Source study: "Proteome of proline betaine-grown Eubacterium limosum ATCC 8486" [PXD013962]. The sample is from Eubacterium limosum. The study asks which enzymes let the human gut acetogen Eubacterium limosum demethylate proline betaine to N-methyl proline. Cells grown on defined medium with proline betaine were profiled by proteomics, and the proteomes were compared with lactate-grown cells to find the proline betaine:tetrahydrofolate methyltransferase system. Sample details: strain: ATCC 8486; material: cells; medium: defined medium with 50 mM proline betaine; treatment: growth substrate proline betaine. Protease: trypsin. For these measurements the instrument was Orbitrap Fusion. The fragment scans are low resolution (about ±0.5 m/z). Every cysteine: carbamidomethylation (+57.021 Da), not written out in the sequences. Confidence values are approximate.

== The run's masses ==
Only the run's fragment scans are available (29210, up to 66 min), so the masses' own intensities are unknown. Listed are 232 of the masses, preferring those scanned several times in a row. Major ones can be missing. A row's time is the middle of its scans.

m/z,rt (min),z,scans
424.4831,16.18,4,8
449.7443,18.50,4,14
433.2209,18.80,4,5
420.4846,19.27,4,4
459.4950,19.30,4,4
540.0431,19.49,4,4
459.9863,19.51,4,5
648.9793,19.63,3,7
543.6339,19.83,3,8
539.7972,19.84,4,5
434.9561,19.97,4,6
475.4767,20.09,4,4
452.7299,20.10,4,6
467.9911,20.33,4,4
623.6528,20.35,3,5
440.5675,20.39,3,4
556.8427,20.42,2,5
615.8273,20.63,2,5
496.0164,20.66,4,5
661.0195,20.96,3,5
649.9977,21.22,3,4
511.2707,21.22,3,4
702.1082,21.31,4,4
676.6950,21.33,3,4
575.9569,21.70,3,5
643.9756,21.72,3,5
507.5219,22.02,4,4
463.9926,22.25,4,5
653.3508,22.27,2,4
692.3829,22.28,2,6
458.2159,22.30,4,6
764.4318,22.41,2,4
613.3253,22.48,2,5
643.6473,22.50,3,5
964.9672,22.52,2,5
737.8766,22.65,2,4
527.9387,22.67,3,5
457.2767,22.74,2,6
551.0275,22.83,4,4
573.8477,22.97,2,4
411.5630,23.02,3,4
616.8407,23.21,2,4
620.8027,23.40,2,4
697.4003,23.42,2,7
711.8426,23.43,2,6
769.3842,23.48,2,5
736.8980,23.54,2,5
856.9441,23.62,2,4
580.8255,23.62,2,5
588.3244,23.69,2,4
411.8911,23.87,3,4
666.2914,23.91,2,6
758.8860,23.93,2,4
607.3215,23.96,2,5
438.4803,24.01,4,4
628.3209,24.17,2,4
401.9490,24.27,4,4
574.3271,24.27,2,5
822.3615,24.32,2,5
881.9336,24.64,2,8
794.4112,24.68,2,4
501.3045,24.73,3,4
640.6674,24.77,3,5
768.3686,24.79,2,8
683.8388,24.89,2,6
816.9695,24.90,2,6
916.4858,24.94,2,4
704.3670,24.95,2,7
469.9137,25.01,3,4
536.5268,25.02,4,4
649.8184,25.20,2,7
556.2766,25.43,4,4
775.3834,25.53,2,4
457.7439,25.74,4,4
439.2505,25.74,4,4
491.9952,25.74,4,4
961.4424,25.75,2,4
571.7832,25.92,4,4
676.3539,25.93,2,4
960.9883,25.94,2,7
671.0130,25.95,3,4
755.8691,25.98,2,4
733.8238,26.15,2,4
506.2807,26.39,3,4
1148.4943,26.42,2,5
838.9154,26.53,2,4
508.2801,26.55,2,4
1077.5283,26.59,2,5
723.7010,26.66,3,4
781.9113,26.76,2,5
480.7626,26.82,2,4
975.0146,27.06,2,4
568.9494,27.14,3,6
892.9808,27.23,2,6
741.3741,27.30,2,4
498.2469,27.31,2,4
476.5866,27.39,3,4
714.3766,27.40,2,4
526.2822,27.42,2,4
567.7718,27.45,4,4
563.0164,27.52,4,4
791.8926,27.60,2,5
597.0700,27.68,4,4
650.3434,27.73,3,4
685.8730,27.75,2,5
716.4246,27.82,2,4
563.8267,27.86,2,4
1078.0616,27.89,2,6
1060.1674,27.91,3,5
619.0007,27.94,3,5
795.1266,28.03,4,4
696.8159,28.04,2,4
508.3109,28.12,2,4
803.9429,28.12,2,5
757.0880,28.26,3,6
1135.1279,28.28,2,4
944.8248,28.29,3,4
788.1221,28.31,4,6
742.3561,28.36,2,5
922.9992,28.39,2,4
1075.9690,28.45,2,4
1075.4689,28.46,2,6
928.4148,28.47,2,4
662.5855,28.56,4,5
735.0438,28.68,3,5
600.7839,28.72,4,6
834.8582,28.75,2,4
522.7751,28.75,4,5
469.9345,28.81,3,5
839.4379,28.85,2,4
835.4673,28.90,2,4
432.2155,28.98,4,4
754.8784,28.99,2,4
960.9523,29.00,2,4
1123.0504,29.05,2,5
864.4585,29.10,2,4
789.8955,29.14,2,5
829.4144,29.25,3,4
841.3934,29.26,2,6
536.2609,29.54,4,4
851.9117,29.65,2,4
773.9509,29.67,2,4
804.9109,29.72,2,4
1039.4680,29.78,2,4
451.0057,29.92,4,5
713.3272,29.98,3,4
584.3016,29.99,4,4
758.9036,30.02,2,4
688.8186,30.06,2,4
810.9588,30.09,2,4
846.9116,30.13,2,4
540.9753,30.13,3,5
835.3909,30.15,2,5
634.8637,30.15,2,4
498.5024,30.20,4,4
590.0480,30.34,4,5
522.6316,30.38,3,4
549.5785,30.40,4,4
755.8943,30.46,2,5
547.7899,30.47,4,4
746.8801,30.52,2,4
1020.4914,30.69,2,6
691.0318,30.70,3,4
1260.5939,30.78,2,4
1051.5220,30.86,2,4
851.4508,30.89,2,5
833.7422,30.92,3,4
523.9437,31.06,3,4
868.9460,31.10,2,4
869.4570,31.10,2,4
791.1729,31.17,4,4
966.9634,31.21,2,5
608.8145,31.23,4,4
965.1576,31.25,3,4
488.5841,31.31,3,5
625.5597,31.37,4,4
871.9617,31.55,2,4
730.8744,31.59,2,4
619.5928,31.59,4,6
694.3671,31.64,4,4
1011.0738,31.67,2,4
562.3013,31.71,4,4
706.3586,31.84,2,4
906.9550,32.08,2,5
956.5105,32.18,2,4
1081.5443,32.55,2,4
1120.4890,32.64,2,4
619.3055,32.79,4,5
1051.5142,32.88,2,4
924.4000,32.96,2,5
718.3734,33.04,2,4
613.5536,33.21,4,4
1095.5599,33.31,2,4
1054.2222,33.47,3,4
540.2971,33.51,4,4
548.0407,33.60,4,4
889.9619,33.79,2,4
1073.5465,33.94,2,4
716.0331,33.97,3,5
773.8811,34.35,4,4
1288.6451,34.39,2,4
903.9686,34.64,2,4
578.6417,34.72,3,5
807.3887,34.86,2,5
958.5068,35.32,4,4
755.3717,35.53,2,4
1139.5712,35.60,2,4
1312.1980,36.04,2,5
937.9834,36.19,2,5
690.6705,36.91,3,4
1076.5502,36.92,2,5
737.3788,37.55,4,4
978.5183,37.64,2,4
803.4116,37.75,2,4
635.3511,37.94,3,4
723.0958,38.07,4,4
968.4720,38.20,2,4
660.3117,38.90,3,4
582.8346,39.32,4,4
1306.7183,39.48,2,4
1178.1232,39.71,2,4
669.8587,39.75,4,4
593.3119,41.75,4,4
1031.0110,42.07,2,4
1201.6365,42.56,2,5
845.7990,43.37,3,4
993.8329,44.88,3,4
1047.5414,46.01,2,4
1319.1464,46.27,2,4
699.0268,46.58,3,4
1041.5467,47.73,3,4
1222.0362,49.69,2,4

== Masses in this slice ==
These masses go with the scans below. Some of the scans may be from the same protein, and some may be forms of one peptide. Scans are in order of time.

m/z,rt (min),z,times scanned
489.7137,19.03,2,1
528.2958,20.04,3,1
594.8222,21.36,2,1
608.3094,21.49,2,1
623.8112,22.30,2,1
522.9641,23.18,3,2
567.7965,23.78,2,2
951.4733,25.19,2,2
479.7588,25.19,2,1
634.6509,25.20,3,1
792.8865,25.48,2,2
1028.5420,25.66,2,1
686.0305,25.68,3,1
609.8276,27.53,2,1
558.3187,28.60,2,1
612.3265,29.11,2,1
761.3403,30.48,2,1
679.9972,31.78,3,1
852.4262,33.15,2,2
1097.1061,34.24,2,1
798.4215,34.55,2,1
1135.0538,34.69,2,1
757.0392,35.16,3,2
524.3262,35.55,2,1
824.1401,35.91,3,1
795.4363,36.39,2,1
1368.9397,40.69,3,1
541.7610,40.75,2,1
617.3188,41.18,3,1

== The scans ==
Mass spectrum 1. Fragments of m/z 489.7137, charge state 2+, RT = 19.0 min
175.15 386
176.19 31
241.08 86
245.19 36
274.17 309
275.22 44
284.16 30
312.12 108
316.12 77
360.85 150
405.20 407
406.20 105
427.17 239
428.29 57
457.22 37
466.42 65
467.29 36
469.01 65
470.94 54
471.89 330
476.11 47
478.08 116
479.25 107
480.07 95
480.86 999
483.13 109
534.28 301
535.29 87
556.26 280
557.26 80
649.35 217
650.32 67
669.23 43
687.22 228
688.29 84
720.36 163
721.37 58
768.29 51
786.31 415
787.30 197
Fragment assignments: 175.15 = y1, 274.17 = y2, 405.20 = y3, 534.28 = y4, 649.35 = y5, 720.36 = y6, 360.85 = y6 2+, 316.12 = y5-H2O 2+, 241.08 = b2-H2O, 312.12 = b3-H2O, 427.17 = b4-H2O, 556.26 = b5-H2O, 687.22 = b6-H2O, 786.31 = b7-H2O, 480.86 = p-H2O 2+, 406.20 = y3 isotope, 428.29 = b4-H2O isotope, 535.29 = y4 isotope, 557.26 = b5-H2O isotope, 650.32 = y5 isotope, 688.29 = b6-H2O isotope, 721.37 = y6 isotope, 787.30 = b7-H2O isotope
Top hit: EEADEMVR 99%
Protein: Carbamate kinase (arcC, A0AAC9W4L9)

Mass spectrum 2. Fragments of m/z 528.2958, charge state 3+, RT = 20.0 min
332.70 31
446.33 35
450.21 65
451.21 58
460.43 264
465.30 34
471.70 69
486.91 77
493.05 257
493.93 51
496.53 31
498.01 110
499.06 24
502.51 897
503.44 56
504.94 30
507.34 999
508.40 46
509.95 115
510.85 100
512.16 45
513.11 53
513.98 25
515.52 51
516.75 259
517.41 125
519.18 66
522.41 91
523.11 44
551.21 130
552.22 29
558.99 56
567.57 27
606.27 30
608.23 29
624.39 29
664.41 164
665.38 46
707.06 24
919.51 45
Fragment assignments: 450.21 = y3, 551.21 = y4, 664.41 = y5, 707.06 = y12 2+, 919.51 = b9, 460.43 = b9 2+, 567.57 = b11 2+, 516.75 = b10 2+ or y9-H2O 2+, 522.41 = p-H2O 3+, 552.22 = y4 isotope, 665.38 = y5 isotope
Top hit: GIHKPVSSIITQM(ox)R 90%
Protein: Carbamate kinase (arcC, A0AAC9W4L9)

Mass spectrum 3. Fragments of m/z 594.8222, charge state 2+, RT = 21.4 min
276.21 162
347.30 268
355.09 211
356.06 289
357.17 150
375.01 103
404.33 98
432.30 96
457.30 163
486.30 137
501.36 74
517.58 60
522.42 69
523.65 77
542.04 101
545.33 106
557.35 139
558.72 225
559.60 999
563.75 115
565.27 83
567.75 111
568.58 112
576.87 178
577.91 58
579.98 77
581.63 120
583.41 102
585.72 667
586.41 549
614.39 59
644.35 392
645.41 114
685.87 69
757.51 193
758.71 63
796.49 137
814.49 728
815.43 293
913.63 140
Fragment assignments: 486.30 = y4, 557.35 = y5, 644.35 = y6, 757.51 = y7, 814.49 = y8, 913.63 = y9, 457.30 = y9 2+, 559.60 = y11 2+, 276.21 = b3, 432.30 = b5, 545.33 = b6, 796.49 = y8-H2O, 614.39 = b7-H2O, 347.30 = a4, 404.33 = a5, 585.72 = p-H2O 2+, 645.41 = y6 isotope, 758.71 = y7 isotope, 815.43 = y8 isotope
Top hit: AGFVGLSATHTK 99%
Protein: Xylulose kinase (xylB_5, A0A6N3B300)

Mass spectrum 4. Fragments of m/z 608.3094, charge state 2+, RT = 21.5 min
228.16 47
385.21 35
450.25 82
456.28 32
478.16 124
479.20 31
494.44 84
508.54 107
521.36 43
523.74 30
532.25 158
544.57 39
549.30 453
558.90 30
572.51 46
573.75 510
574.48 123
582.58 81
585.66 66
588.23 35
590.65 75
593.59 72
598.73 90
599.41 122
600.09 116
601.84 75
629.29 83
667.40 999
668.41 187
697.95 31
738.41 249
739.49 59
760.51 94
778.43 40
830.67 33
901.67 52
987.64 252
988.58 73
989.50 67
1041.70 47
Fragment assignments: 456.28 = y4, 667.40 = y6, 738.41 = y7, 508.54 = y9 2+, 478.16 = b4, 549.30 = b5, 760.51 = b7, 532.25 = b5-NH3, 629.29 = b6-NH3, 450.25 = a4, 599.41 = p-H2O 2+, 600.09 = p-NH3 2+, 479.20 = b4 isotope, 668.41 = y6 isotope, 739.49 = y7 isotope
Top hit: AENYAPNPALR 99%
Protein: Xylulose kinase (xylB_5, A0A6N3B300)

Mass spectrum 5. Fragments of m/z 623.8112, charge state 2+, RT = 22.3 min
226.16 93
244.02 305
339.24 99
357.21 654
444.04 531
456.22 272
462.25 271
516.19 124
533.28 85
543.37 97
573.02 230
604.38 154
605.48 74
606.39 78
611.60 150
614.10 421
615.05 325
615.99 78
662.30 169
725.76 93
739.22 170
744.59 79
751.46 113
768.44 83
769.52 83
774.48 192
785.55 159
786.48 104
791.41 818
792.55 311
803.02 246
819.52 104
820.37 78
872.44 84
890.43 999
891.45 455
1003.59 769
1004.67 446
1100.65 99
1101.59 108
Fragment assignments: 462.25 = y4, 533.28 = y5, 662.30 = y6, 791.41 = y7, 890.43 = y8, 1003.59 = y9, 244.02 = b2, 357.21 = b3, 456.22 = b4, 872.44 = b8, 1100.65 = b10, 516.19 = y5-NH3, 226.16 = b2-H2O, 339.24 = b3-H2O, 768.44 = b7-NH3, 792.55 = y7 isotope, 891.45 = y8 isotope, 1004.67 = y9 isotope
Top hit: NEIVEEASVEK 99%
Protein: ATP-dependent DNA helicase (pcrA, A0AAC9QUP8)

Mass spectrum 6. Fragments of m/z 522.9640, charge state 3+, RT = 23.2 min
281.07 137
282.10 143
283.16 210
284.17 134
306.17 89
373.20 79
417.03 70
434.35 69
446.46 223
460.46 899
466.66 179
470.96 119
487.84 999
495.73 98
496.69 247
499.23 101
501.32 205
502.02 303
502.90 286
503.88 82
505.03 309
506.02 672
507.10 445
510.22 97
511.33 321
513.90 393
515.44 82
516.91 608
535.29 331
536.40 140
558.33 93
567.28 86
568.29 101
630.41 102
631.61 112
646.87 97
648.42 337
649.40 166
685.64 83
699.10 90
Compared with scan 2, the neutral mass is about 16.00 Da lighter. Shared peaks include that scan's b9 2+ and b11 2+. Moved by the same mass, divided by the ion's charge: scan 2's y3 to 434.35, y4 to 535.29, y5 to 648.42, y12 2+ to 699.10.
Fragment assignments: 306.17 = y2, 434.35 = y3, 535.29 = y4, 648.42 = y5, 699.10 = y12 2+, 460.46 = b9 2+, 516.91 = b10 2+, 567.28 = b11 2+, 631.61 = b12 2+, 417.03 = y3-NH3, 630.41 = y11 2+ or y5-H2O, 536.40 = y4 isotope, 649.40 = y5 isotope
Top hit: GIHKPVSSIITQMR 90%
Protein: Carbamate kinase (arcC, A0AAC9W4L9)

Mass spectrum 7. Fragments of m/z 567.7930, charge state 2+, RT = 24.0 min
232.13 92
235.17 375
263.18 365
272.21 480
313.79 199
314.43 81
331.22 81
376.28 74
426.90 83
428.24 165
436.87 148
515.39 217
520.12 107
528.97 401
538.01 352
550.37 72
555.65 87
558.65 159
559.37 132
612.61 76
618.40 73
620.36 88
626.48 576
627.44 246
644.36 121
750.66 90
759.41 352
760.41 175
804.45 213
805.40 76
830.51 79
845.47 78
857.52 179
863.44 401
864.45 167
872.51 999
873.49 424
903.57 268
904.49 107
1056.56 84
Fragment assignments: 272.21 = y2, 428.24 = y4, 515.39 = y5, 644.36 = y6, 759.41 = y7, 872.51 = y8, 436.87 = y8 2+, 263.18 = b2, 376.28 = b3, 620.36 = b5, 863.44 = b8, 313.79 = y6-H2O 2+, 845.47 = b8-H2O, 235.17 = a2, 558.65 = p-H2O 2+, 760.41 = y7 isotope, 864.45 = b8 isotope, 873.49 = y8 isotope
Top hit: YVIDESGVPR 99%
Protein: Xylulose kinase (xylB_5, A0A6N3B300)

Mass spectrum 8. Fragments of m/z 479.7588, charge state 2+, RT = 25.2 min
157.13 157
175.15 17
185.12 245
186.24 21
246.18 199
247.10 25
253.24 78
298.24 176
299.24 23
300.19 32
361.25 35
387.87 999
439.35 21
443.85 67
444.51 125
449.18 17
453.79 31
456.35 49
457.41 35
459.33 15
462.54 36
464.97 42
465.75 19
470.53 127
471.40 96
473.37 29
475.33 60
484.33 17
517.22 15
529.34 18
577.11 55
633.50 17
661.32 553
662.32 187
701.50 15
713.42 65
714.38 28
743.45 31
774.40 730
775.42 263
Fragment assignments: 175.15 = y1, 246.18 = y2, 361.25 = y3, 475.33 = y4, 661.32 = y5, 774.40 = y6, 387.87 = y6 2+, 444.51 = y7 2+, 185.12 = b2, 298.24 = b3, 484.33 = b4, 713.42 = b6, 456.35 = a4, 157.13 = a2 or y1-H2O, 470.53 = p-H2O 2+, 662.32 = y5 isotope, 714.38 = b6 isotope, 775.42 = y6 isotope
Top hit: AILWNDAR 99%
Protein: Xylulose kinase (xylB_5, A0A6N3B300)

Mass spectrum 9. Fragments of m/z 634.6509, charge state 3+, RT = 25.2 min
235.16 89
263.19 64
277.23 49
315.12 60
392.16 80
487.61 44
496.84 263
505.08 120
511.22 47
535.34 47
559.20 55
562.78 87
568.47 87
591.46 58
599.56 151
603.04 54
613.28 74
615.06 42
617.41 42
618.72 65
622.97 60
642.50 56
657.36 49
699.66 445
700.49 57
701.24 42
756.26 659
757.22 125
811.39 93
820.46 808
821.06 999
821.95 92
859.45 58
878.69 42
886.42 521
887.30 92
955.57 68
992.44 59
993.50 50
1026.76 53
Fragment assignments: 657.36 = y7, 562.78 = y11 2+, 642.50 = y12 2+, 699.66 = y13 2+, 756.26 = y14 2+, 820.46 = y15 2+, 886.42 = y16 2+, 263.19 = b2, 392.16 = b3, 878.69 = b16 2+, 811.39 = y15-H2O 2+, 235.16 = a2, 505.08 = b4 or y10 2+
Top hit: MMEINCNPVRPGLTAAK 99%
Protein: Xylulose kinase (xylB_5, A0A6N3B300)

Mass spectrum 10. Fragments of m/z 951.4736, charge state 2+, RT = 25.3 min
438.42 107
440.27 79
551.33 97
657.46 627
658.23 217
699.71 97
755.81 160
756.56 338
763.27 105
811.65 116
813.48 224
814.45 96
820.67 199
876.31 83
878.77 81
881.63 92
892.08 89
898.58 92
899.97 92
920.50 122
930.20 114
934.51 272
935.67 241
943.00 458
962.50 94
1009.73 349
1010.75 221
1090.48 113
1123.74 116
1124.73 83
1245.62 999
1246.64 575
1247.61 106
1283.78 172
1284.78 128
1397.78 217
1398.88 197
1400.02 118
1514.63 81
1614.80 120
Same neutral mass as scan 9, at another charge and at about the same time. The peaks in common include that scan's y7, y13 2+ and y15 2+.
Fragment assignments: 657.46 = y7, 813.48 = y8, 1009.73 = y10, 1123.74 = y11, 1283.78 = y12, 1397.78 = y13, 699.71 = y13 2+, 820.67 = y15 2+, 1245.62 = b10, 811.65 = y15-H2O 2+, 876.31 = b7-NH3, 962.50 = a8, 814.45 = y8 isotope, 1010.75 = y10 isotope, 1124.73 = y11 isotope, 1246.64 = b10 isotope, 1284.78 = y12 isotope, 1398.88 = y13 isotope
Top hit: MMEINCNPVRPGLTAAK 99%
Protein: Xylulose kinase (xylB_5, A0A6N3B300)

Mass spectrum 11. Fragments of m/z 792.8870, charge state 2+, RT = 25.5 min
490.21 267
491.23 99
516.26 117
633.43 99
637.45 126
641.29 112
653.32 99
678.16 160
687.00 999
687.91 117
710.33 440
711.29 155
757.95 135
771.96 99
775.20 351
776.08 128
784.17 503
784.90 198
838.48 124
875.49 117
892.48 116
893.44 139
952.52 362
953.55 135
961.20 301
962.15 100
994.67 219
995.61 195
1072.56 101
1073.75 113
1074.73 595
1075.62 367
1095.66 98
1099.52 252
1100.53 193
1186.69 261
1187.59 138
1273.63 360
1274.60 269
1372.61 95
Fragment assignments: 490.21 = y4, 653.32 = y5, 710.33 = y6, 838.48 = y7, 952.52 = y8, 1099.52 = y9, 1186.69 = y10, 1273.63 = y11, 637.45 = y11 2+, 1372.61 = y12, 687.00 = y12 2+, 633.43 = b6, 875.49 = b8, 1095.66 = b10, 784.17 = p-H2O 2+, 491.23 = y4 isotope, 711.29 = y6 isotope, 953.55 = y8 isotope, 1100.53 = y9 isotope, 1187.59 = y10 isotope, 1274.60 = y11 isotope
Top hit: IVVSSFNQGYDEAR 99%
Protein: ATP-dependent DNA helicase (pcrA, A0AAC9QUP8)

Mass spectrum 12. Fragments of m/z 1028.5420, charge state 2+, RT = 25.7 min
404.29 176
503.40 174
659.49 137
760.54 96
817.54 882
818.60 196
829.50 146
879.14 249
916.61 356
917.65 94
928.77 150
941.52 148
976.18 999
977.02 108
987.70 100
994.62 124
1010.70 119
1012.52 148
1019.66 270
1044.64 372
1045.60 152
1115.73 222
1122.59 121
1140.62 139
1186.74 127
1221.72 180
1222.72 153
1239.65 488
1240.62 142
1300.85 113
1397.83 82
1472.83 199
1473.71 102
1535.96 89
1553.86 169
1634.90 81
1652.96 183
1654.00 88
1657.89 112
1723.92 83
Fragment assignments: 404.29 = y4, 503.40 = y5, 659.49 = y7, 760.54 = y8, 817.54 = y9, 916.61 = y10, 987.70 = y11, 1044.64 = y12, 1115.73 = y13, 1186.74 = y14, 1300.85 = y15, 1472.83 = y17, 1657.89 = y20, 829.50 = y20 2+, 879.14 = y21 2+, 928.77 = y22 2+, 941.52 = b11, 1012.52 = b12, 1140.62 = b14, 1239.65 = b15, 1397.83 = b17, 1553.86 = b19, 1652.96 = b20, 1723.92 = b21, 994.62 = b12-H2O, 1122.59 = b14-H2O, 1221.72 = b15-H2O, 1535.96 = b19-H2O, 1634.90 = b20-H2O, 1019.66 = p-H2O 2+, 818.60 = y9 isotope, 917.65 = y10 isotope, 1045.60 = y12 isotope, 1240.62 = b15 isotope, 1473.71 = y17 isotope, 1654.00 = b20 isotope
Top hit: TVVVGGAGDNAAGAVGTGVVATGR 99%
Protein: Xylulose kinase (xylB_5, A0A6N3B300)

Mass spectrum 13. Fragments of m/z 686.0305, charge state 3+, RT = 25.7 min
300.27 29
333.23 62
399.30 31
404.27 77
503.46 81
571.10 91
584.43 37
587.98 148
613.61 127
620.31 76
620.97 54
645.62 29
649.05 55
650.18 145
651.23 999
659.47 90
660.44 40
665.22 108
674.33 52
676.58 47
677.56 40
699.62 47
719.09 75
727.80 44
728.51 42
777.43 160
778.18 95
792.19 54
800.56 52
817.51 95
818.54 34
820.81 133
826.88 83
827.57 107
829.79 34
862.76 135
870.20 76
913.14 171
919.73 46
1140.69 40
Same neutral mass as scan 12, at another charge and at about the same time. Recurring here: scan 12's b14, y4, y5, y7 and y9.
Fragment assignments: 333.23 = y3, 404.27 = y4, 503.46 = y5, 659.47 = y7, 817.51 = y9, 651.23 = y15 2+, 300.27 = b3, 399.30 = b4, 1140.69 = b14, 571.10 = b14 2+, 620.31 = b15 2+, 649.05 = b16 2+, 777.43 = b19 2+, 826.88 = b20 2+, 862.76 = b21 2+, 913.14 = b22 2+, 800.56 = y9-NH3, 719.09 = b18-H2O 2+, 660.44 = y7 isotope, 818.54 = y9 isotope
Top hit: TVVVGGAGDNAAGAVGTGVVATGR 99%
Protein: Xylulose kinase (xylB_5, A0A6N3B300)

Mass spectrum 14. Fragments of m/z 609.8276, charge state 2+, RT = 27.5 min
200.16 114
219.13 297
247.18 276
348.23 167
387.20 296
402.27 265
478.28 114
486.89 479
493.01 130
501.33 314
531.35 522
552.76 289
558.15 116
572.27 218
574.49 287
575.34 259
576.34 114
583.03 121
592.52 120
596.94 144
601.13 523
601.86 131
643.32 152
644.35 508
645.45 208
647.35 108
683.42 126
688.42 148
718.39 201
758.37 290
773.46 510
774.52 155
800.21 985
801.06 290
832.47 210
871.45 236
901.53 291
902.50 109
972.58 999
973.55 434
Fragment assignments: 402.27 = y3, 531.35 = y4, 644.35 = y5, 773.46 = y6, 387.20 = y6 2+, 901.53 = y7, 972.58 = y8, 486.89 = y8 2+, 247.18 = b2, 688.42 = b6, 219.13 = a2, 601.13 = p-H2O 2+, 645.45 = y5 isotope, 774.52 = y6 isotope, 902.50 = y7 isotope, 973.55 = y8 isotope
Top hit: FVAQEIENLR 99%
Protein: ATP-dependent DNA helicase (pcrA, A0AAC9QUP8)

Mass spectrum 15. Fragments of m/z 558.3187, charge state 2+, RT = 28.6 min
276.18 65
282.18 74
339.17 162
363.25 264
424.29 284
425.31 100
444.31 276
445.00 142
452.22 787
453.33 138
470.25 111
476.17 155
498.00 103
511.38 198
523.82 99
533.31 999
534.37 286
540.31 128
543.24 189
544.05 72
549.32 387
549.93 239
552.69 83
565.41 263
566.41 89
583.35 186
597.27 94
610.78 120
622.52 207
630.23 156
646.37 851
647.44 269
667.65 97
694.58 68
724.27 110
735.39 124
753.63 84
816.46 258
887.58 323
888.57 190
Fragment assignments: 276.18 = y2, 363.25 = y3, 476.17 = y4, 533.31 = y5, 646.37 = y6, 816.46 = y8, 887.58 = y9, 444.31 = y9 2+, 470.25 = b5, 583.35 = b6, 282.18 = b3-H2O, 339.17 = b4-H2O, 452.22 = b5-H2O, 565.41 = b6-H2O, 735.39 = b8-H2O, 549.32 = p-H2O 2+, 453.33 = b5-H2O isotope, 534.37 = y5 isotope, 566.41 = b6-H2O isotope, 647.44 = y6 isotope, 888.57 = y9 isotope
Top hit: EVAGLLGLSEK 99%
Protein: Xylulose kinase (xylB_5, A0A6N3B300)

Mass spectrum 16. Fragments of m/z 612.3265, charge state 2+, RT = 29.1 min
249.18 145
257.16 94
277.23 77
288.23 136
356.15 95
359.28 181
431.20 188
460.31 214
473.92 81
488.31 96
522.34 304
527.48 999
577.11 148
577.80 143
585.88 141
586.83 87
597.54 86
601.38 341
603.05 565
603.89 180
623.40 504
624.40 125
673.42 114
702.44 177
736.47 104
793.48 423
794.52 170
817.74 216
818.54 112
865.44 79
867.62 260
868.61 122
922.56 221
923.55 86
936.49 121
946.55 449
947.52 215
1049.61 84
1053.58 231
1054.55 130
Fragment assignments: 288.23 = y2, 359.28 = y3, 522.34 = y4, 623.40 = y5, 736.47 = y6, 793.48 = y7, 922.56 = y8, 1053.58 = y9, 527.48 = y9 2+, 577.11 = y10 2+, 431.20 = b4, 488.31 = b5, 601.38 = b6, 702.44 = b7, 865.44 = b8, 936.49 = b9, 1049.61 = b10, 460.31 = a5, 603.05 = p-H2O 2+, 624.40 = y5 isotope, 794.52 = y7 isotope, 923.55 = y8 isotope, 1054.55 = y9 isotope
Top hit: AVMEGITYALR 99%
Protein: Xylulose kinase (xylB_5, A0A6N3B300)

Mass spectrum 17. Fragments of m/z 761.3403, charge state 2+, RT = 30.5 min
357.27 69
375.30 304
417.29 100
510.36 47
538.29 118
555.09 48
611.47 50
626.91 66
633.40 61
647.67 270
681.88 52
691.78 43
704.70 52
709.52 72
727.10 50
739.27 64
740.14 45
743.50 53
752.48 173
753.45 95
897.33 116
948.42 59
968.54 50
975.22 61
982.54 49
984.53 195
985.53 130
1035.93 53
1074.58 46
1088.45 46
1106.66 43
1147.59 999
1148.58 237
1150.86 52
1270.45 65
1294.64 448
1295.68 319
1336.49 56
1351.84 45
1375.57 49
Fragment assignments: 897.33 = y7, 984.53 = y8, 1147.59 = y9, 1294.64 = y10, 647.67 = y10 2+, 375.30 = b3, 538.29 = b4, 968.54 = b8, 1375.57 = b11, 357.27 = b3-H2O, 510.36 = a4, 752.48 = p-H2O 2+, 985.53 = y8 isotope, 1148.58 = y9 isotope, 1295.68 = y10 isotope
Top hit: NLFYSDDLEYDK 99%
Protein: Xylulose kinase (xylB_5, A0A6N3B300)

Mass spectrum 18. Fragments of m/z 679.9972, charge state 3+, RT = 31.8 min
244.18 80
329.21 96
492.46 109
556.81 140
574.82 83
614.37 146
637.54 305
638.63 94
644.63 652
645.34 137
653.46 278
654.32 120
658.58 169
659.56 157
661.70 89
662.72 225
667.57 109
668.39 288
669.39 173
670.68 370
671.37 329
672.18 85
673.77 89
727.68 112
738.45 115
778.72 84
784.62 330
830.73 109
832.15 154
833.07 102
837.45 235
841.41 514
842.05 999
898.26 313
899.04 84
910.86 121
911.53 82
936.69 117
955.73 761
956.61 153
Fragment assignments: 556.81 = y9 2+, 614.37 = y10 2+, 670.68 = y11 2+, 727.68 = y12 2+, 784.62 = y13 2+, 841.41 = y14 2+, 898.26 = y15 2+, 955.73 = y16 2+, 637.54 = y16 3+, 244.18 = b3, 910.86 = b16 2+, 329.21 = a4
Top hit: GADINNILDFEKDYPDAK 99%
Protein: ATP-dependent DNA helicase (pcrA, A0AAC9QUP8)

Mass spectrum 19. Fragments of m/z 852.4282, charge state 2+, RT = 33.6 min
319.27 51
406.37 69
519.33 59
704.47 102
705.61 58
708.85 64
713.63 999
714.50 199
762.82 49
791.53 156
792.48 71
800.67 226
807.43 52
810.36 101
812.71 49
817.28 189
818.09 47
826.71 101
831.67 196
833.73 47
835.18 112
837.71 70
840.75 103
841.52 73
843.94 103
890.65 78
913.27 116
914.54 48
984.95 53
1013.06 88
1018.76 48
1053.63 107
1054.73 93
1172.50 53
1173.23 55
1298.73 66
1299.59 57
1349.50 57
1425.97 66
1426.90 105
Fragment assignments: 319.27 = y3, 406.37 = y4, 519.33 = y5, 704.47 = y7, 791.53 = y8, 890.65 = y9, 1053.63 = y10, 1425.97 = y13, 713.63 = y13 2+, 1298.73 = b11, 705.61 = y7 isotope, 792.48 = y8 isotope, 1299.59 = b11 isotope
Top hit: MFPFQYVSGQISTAK 99%
Protein: ATP-dependent DNA helicase (pcrA, A0AAC9QUP8)

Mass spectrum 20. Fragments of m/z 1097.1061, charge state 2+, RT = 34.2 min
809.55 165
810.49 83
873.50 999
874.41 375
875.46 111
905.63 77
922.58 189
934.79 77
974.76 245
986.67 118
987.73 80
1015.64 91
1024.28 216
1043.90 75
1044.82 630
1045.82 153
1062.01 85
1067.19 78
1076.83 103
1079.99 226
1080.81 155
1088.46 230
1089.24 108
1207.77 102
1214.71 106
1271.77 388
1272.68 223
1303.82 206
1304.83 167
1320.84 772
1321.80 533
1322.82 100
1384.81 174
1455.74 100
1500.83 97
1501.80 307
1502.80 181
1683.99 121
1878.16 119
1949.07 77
Fragment assignments: 873.50 = y8, 986.67 = y9, 1214.71 = y11, 1271.77 = y12, 1384.81 = y13, 1455.74 = y14, 1683.99 = y17, 934.79 = y19 2+, 809.55 = b9, 922.58 = b10, 1207.77 = b13, 1320.84 = b14, 905.63 = b10-NH3, 1303.82 = b14-NH3, 1088.46 = p-H2O 2+, 810.49 = b9 isotope, 874.41 = y8 isotope, 987.73 = y9 isotope, 1272.68 = y12 isotope, 1304.83 = b14-NH3 isotope, 1321.80 = b14 isotope
Top hit: IVIALGGNALGNNLPEQMAAVK 90%
Protein: Carbamate kinase (arcC, A0AAC9W4L9)

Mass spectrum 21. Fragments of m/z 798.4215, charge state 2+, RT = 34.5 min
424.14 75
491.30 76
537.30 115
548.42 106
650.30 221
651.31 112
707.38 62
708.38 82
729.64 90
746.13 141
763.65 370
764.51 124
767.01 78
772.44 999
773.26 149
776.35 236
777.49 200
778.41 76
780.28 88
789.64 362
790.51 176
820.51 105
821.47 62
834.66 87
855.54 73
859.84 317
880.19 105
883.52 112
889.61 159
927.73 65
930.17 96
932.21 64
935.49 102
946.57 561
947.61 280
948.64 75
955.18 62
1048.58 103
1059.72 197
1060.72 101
Fragment assignments: 491.30 = y5, 548.42 = y6, 776.35 = y8, 889.61 = y9, 946.57 = y10, 1059.72 = y11, 424.14 = b3, 537.30 = b4, 650.30 = b5, 707.38 = b6, 820.51 = b7, 935.49 = b8, 1048.58 = b9, 789.64 = p-H2O 2+, 651.31 = b5 isotope, 821.47 = b7 isotope, 947.61 = y10 isotope, 1060.72 = y11 isotope
Top hit: MEYLIGLDLGTGSVK 99%
Protein: Xylulose kinase (xylB_5, A0A6N3B300)

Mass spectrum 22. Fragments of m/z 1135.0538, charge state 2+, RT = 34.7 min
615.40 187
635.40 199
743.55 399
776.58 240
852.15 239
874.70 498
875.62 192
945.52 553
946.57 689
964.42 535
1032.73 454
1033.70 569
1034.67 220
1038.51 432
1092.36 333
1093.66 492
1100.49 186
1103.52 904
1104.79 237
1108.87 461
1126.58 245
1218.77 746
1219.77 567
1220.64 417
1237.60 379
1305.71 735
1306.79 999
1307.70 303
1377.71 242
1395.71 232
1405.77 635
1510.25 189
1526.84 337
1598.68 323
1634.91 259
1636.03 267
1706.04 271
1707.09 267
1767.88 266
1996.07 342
Fragment assignments: 615.40 = y5, 743.55 = y6, 874.70 = y7, 945.52 = y8, 1032.73 = y9, 1103.52 = y10, 1218.77 = y11, 1305.71 = y12, 1634.91 = y15, 1706.04 = y16, 635.40 = b6, 964.42 = b9, 1237.60 = b12, 1395.71 = b14, 1526.84 = b15, 1767.88 = b17, 1996.07 = b19, 946.57 = b9-H2O, 1033.70 = b10-H2O, 1306.79 = b13-H2O, 1377.71 = b14-H2O, 875.62 = y7 isotope, 1034.67 = b10-H2O isotope, 1219.77 = y11 isotope, 1307.70 = b13-H2O isotope, 1636.03 = y15 isotope, 1707.09 = y16 isotope
Top hit: LTGEYATEVSDASAMQLLDVR 99%
Protein: Xylulose kinase (xylB_5, A0A6N3B300)

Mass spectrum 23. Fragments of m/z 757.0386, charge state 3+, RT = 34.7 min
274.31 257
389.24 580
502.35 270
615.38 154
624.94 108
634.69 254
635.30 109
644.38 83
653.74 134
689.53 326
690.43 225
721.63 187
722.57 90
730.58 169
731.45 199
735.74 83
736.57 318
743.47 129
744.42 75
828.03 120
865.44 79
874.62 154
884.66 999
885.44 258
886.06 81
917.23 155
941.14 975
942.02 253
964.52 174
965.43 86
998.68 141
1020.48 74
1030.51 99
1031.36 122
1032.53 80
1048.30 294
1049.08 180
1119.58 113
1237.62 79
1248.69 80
Same neutral mass as scan 22, at another charge and at about the same time. Recurring here: that scan's b6, b9, b12, y5, y6 and y7.
Fragment assignments: 274.31 = y2, 389.24 = y3, 502.35 = y4, 615.38 = y5, 743.47 = y6, 874.62 = y7, 635.30 = b6, 736.57 = b7, 865.44 = b8, 964.52 = b9, 1237.62 = b12, 828.03 = b16 2+, 884.66 = b17 2+, 941.14 = b18 2+, 998.68 = b19 2+, 1048.30 = b20 2+, 644.38 = y12-H2O 2+, 689.53 = b14-H2O 2+, 653.74 = y12 2+ or b13-H2O 2+, 744.42 = y6 isotope, 965.43 = b9 isotope
Top hit: LTGEYATEVSDASAMQLLDVR 99%
Protein: Xylulose kinase (xylB_5, A0A6N3B300)

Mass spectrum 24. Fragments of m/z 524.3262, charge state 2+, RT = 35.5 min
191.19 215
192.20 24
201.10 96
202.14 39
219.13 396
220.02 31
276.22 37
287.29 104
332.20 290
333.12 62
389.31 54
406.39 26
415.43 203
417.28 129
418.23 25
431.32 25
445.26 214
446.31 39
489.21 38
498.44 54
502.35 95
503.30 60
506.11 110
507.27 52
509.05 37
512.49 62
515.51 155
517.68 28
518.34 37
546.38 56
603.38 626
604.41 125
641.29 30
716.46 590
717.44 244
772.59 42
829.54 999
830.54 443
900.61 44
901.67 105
Fragment assignments: 276.22 = y2, 389.31 = y3, 502.35 = y4, 603.38 = y5, 716.46 = y6, 829.54 = y7, 415.43 = y7 2+, 900.61 = y8, 219.13 = b2, 332.20 = b3, 445.26 = b4, 546.38 = b5, 772.59 = b7, 901.67 = b8, 201.10 = b2-H2O, 191.19 = a2, 417.28 = a4, 518.34 = a5, 515.51 = p-H2O 2+, 446.31 = b4 isotope, 604.41 = y5 isotope, 717.44 = y6 isotope, 830.54 = y7 isotope
Top hit: FALITLLEK 99%
Protein: Carbamate kinase (arcC, A0AAC9W4L9)

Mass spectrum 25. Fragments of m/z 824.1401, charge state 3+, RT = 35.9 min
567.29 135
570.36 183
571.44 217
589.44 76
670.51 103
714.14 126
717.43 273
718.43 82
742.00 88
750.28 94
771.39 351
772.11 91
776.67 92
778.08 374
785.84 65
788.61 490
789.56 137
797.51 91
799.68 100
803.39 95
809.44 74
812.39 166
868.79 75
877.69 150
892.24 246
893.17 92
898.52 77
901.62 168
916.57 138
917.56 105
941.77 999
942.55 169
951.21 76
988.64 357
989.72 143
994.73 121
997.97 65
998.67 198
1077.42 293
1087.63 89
Fragment assignments: 570.36 = y6, 717.43 = y7, 788.61 = y8, 901.62 = y9, 988.64 = y10, 1087.63 = y11, 714.14 = y14 2+, 778.08 = y15 2+, 892.24 = y17 2+, 941.77 = y18 2+, 997.97 = y19 2+, 589.44 = b6, 916.57 = b9, 742.00 = b14 2+, 877.69 = b17 2+, 951.21 = b18 2+, 898.52 = b9-H2O, 776.67 = b15-H2O 2+, 571.44 = b11 2+ or b6-H2O, 1077.42 = y21 2+ or b21 2+, 718.43 = y7 isotope, 789.56 = y8 isotope, 989.72 = y10 isotope
Top hit: FGIGTIVEVKPNQVSIAFPGVGIK 99%
Protein: ATP-dependent DNA helicase (pcrA, A0AAC9QUP8)

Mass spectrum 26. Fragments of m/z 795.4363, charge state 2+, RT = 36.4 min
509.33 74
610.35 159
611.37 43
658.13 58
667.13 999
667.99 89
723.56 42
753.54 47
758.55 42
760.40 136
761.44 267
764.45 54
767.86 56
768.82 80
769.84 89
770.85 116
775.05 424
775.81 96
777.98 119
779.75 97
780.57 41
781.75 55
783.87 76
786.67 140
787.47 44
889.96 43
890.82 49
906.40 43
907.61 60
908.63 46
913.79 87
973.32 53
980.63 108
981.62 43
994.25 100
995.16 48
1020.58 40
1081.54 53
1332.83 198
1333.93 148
Fragment assignments: 509.33 = y4, 610.35 = y5, 723.56 = y6, 907.61 = y8, 1020.58 = y9, 1332.83 = y12, 667.13 = y12 2+, 760.40 = y13 2+, 980.63 = b9, 1081.54 = b10, 786.67 = p-H2O 2+, 611.37 = y5 isotope, 981.62 = b9 isotope, 1333.93 = y12 isotope
Top hit: AWPSQILAITFTNK 99%
Protein: ATP-dependent DNA helicase (pcrA, A0AAC9QUP8)

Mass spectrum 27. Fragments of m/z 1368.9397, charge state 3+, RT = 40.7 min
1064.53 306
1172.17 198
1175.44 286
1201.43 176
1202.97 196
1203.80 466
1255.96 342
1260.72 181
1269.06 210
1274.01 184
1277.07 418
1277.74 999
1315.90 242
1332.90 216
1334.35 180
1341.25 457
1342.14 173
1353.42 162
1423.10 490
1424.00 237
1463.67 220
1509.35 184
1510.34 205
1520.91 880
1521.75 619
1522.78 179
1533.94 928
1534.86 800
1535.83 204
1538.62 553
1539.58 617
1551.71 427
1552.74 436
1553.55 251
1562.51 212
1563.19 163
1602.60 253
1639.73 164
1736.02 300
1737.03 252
Fragment assignments: 1639.73 = y14, 1277.07 = y22 2+, 1341.25 = y23 2+, 1423.10 = y24 2+, 1520.91 = y26 2+, 1602.60 = y27 2+, 1064.53 = b9, 1260.72 = b11, 1551.71 = b13, 1552.74 = b13 isotope
Top hit: EIAQMAQEYPVYQPNN(deam)GWSEQDPEDWYTAAIATMR picked at isotope +1 30%; else EIAQMAQEYPVYQPN(deam)NGWSEQDPEDWYTAAIATMR picked at isotope +1 5%; else other 65%
Protein: Xylulose kinase (xylB_5, A0A6N3B300), if the peptide is right

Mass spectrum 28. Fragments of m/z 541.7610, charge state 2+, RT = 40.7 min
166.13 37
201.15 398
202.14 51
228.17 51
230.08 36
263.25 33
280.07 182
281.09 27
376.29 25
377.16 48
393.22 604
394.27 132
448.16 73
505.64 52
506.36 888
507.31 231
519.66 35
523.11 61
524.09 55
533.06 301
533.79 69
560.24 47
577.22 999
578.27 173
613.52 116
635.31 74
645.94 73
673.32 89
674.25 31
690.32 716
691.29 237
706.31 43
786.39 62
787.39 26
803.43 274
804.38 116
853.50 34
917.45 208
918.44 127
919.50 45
Fragment assignments: 166.13 = y1, 280.07 = y2, 393.22 = y3, 506.36 = y4, 635.31 = y5, 706.31 = y6, 853.50 = y7, 230.08 = b2, 377.16 = b3, 448.16 = b4, 577.22 = b5, 690.32 = b6, 803.43 = b7, 917.45 = b8, 376.29 = y3-NH3, 560.24 = b5-NH3, 673.32 = b6-NH3, 786.39 = b7-NH3, 533.06 = p-H2O 2+, 394.27 = y3 isotope, 507.31 = y4 isotope, 578.27 = b5 isotope, 674.25 = b6-NH3 isotope, 691.29 = b6 isotope, 787.39 = b7-NH3 isotope, 804.38 = b7 isotope, 918.44 = b8 isotope
Top hit: DNFAEILNF 99%
Protein: Xylulose kinase (xylB_5, A0A6N3B300)

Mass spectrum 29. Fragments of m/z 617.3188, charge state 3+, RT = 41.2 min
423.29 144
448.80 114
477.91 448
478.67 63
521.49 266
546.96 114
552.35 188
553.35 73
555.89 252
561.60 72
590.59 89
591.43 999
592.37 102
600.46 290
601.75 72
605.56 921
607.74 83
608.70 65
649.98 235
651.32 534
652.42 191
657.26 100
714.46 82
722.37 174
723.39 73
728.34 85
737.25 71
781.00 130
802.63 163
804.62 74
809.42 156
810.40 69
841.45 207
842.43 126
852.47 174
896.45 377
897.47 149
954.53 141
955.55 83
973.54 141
Fragment assignments: 423.29 = y3, 552.35 = y4, 651.32 = y5, 722.37 = y6, 809.42 = y7, 896.45 = y8, 448.80 = y8 2+, 804.62 = y14 2+, 728.34 = b6, 841.45 = b7, 954.53 = b8, 477.91 = b8 2+, 521.49 = b9 2+, 600.46 = b11 2+, 649.98 = b12 2+, 714.46 = b13 2+, 852.47 = b15 2+, 555.89 = b10-H2O 2+, 591.43 = b11-H2O 2+, 553.35 = y4 isotope, 652.42 = y5 isotope, 723.39 = y6 isotope, 810.40 = y7 isotope, 842.43 = b7 isotope, 897.47 = y8 isotope, 955.55 = b8 isotope
Top hit: IENLEELISSAVEFEK 99%
Protein: ATP-dependent DNA helicase (pcrA, A0AAC9QUP8)

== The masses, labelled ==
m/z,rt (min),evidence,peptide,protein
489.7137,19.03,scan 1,EEADEMVR,arcC
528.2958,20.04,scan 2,GIHKPVSSIITQM(ox)R,arcC
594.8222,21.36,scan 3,AGFVGLSATHTK,Xylulose kinase (A0A6N3B300)
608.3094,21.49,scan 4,AENYAPNPALR,Xylulose kinase (A0A6N3B300)
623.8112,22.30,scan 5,NEIVEEASVEK,pcrA
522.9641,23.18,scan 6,GIHKPVSSIITQMR,arcC
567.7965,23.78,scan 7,YVIDESGVPR,Xylulose kinase (A0A6N3B300)
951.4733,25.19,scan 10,MMEINCNPVRPGLTAAK,Xylulose kinase (A0A6N3B300)
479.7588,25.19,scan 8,AILWNDAR,Xylulose kinase (A0A6N3B300)
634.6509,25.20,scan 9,MMEINCNPVRPGLTAAK,Xylulose kinase (A0A6N3B300)
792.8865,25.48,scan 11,IVVSSFNQGYDEAR,pcrA
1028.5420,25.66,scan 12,TVVVGGAGDNAAGAVGTGVVATGR,Xylulose kinase (A0A6N3B300)
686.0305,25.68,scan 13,TVVVGGAGDNAAGAVGTGVVATGR,Xylulose kinase (A0A6N3B300)
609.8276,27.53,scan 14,FVAQEIENLR,pcrA
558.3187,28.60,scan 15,EVAGLLGLSEK,Xylulose kinase (A0A6N3B300)
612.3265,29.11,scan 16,AVMEGITYALR,Xylulose kinase (A0A6N3B300)
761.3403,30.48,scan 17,NLFYSDDLEYDK,Xylulose kinase (A0A6N3B300)
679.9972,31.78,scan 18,GADINNILDFEKDYPDAK,pcrA
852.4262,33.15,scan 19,MFPFQYVSGQISTAK,pcrA
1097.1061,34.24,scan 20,IVIALGGNALGNNLPEQMAAVK,arcC
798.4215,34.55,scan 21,MEYLIGLDLGTGSVK,Xylulose kinase (A0A6N3B300)
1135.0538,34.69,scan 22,LTGEYATEVSDASAMQLLDVR,Xylulose kinase (A0A6N3B300)
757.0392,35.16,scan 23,LTGEYATEVSDASAMQLLDVR,Xylulose kinase (A0A6N3B300)
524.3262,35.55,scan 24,FALITLLEK,arcC
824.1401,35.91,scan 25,FGIGTIVEVKPNQVSIAFPGVGIK,pcrA
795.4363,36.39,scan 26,AWPSQILAITFTNK,pcrA
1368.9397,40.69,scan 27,EIAQMAQEYPVYQPNN(deam)GWSEQDPEDWYTAAIATMR picked at isotope +1 (only a guess),"Xylulose kinase (A0A6N3B300), if the peptide is right"
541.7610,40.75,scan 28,DNFAEILNF,Xylulose kinase (A0A6N3B300)
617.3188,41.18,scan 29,IENLEELISSAVEFEK,pcrA

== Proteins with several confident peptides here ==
- Scans 1, 2, 6, 20 and 24: 4 peptides of Carbamate kinase (arcC, A0AAC9W4L9). These scans cover residues 5-26, 101-114, 136-143 and 288-296 of its 310 residues.
- Scans 3, 4, 7, 8, 9, 10, 12, 13, 15, 16, 17, 21, 22, 23 and 28: 12 peptides of Xylulose kinase (xylB_5, A0A6N3B300). These scans cover residues 1-15, 60-69, 97-104, 121-137, 166-186, 221-255, 310-321, 356-367, 373-383, 464-474 and 493-501 of its 501 residues. Scan 27 may belong here too.
- Scans 5, 11, 14, 18, 19, 25, 26 and 29: 8 peptides of ATP-dependent DNA helicase (pcrA, A0AAC9QUP8). These scans cover residues 49-62, 133-147, 257-274, 317-340, 506-521, 648-658 and 701-724 of its 734 residues.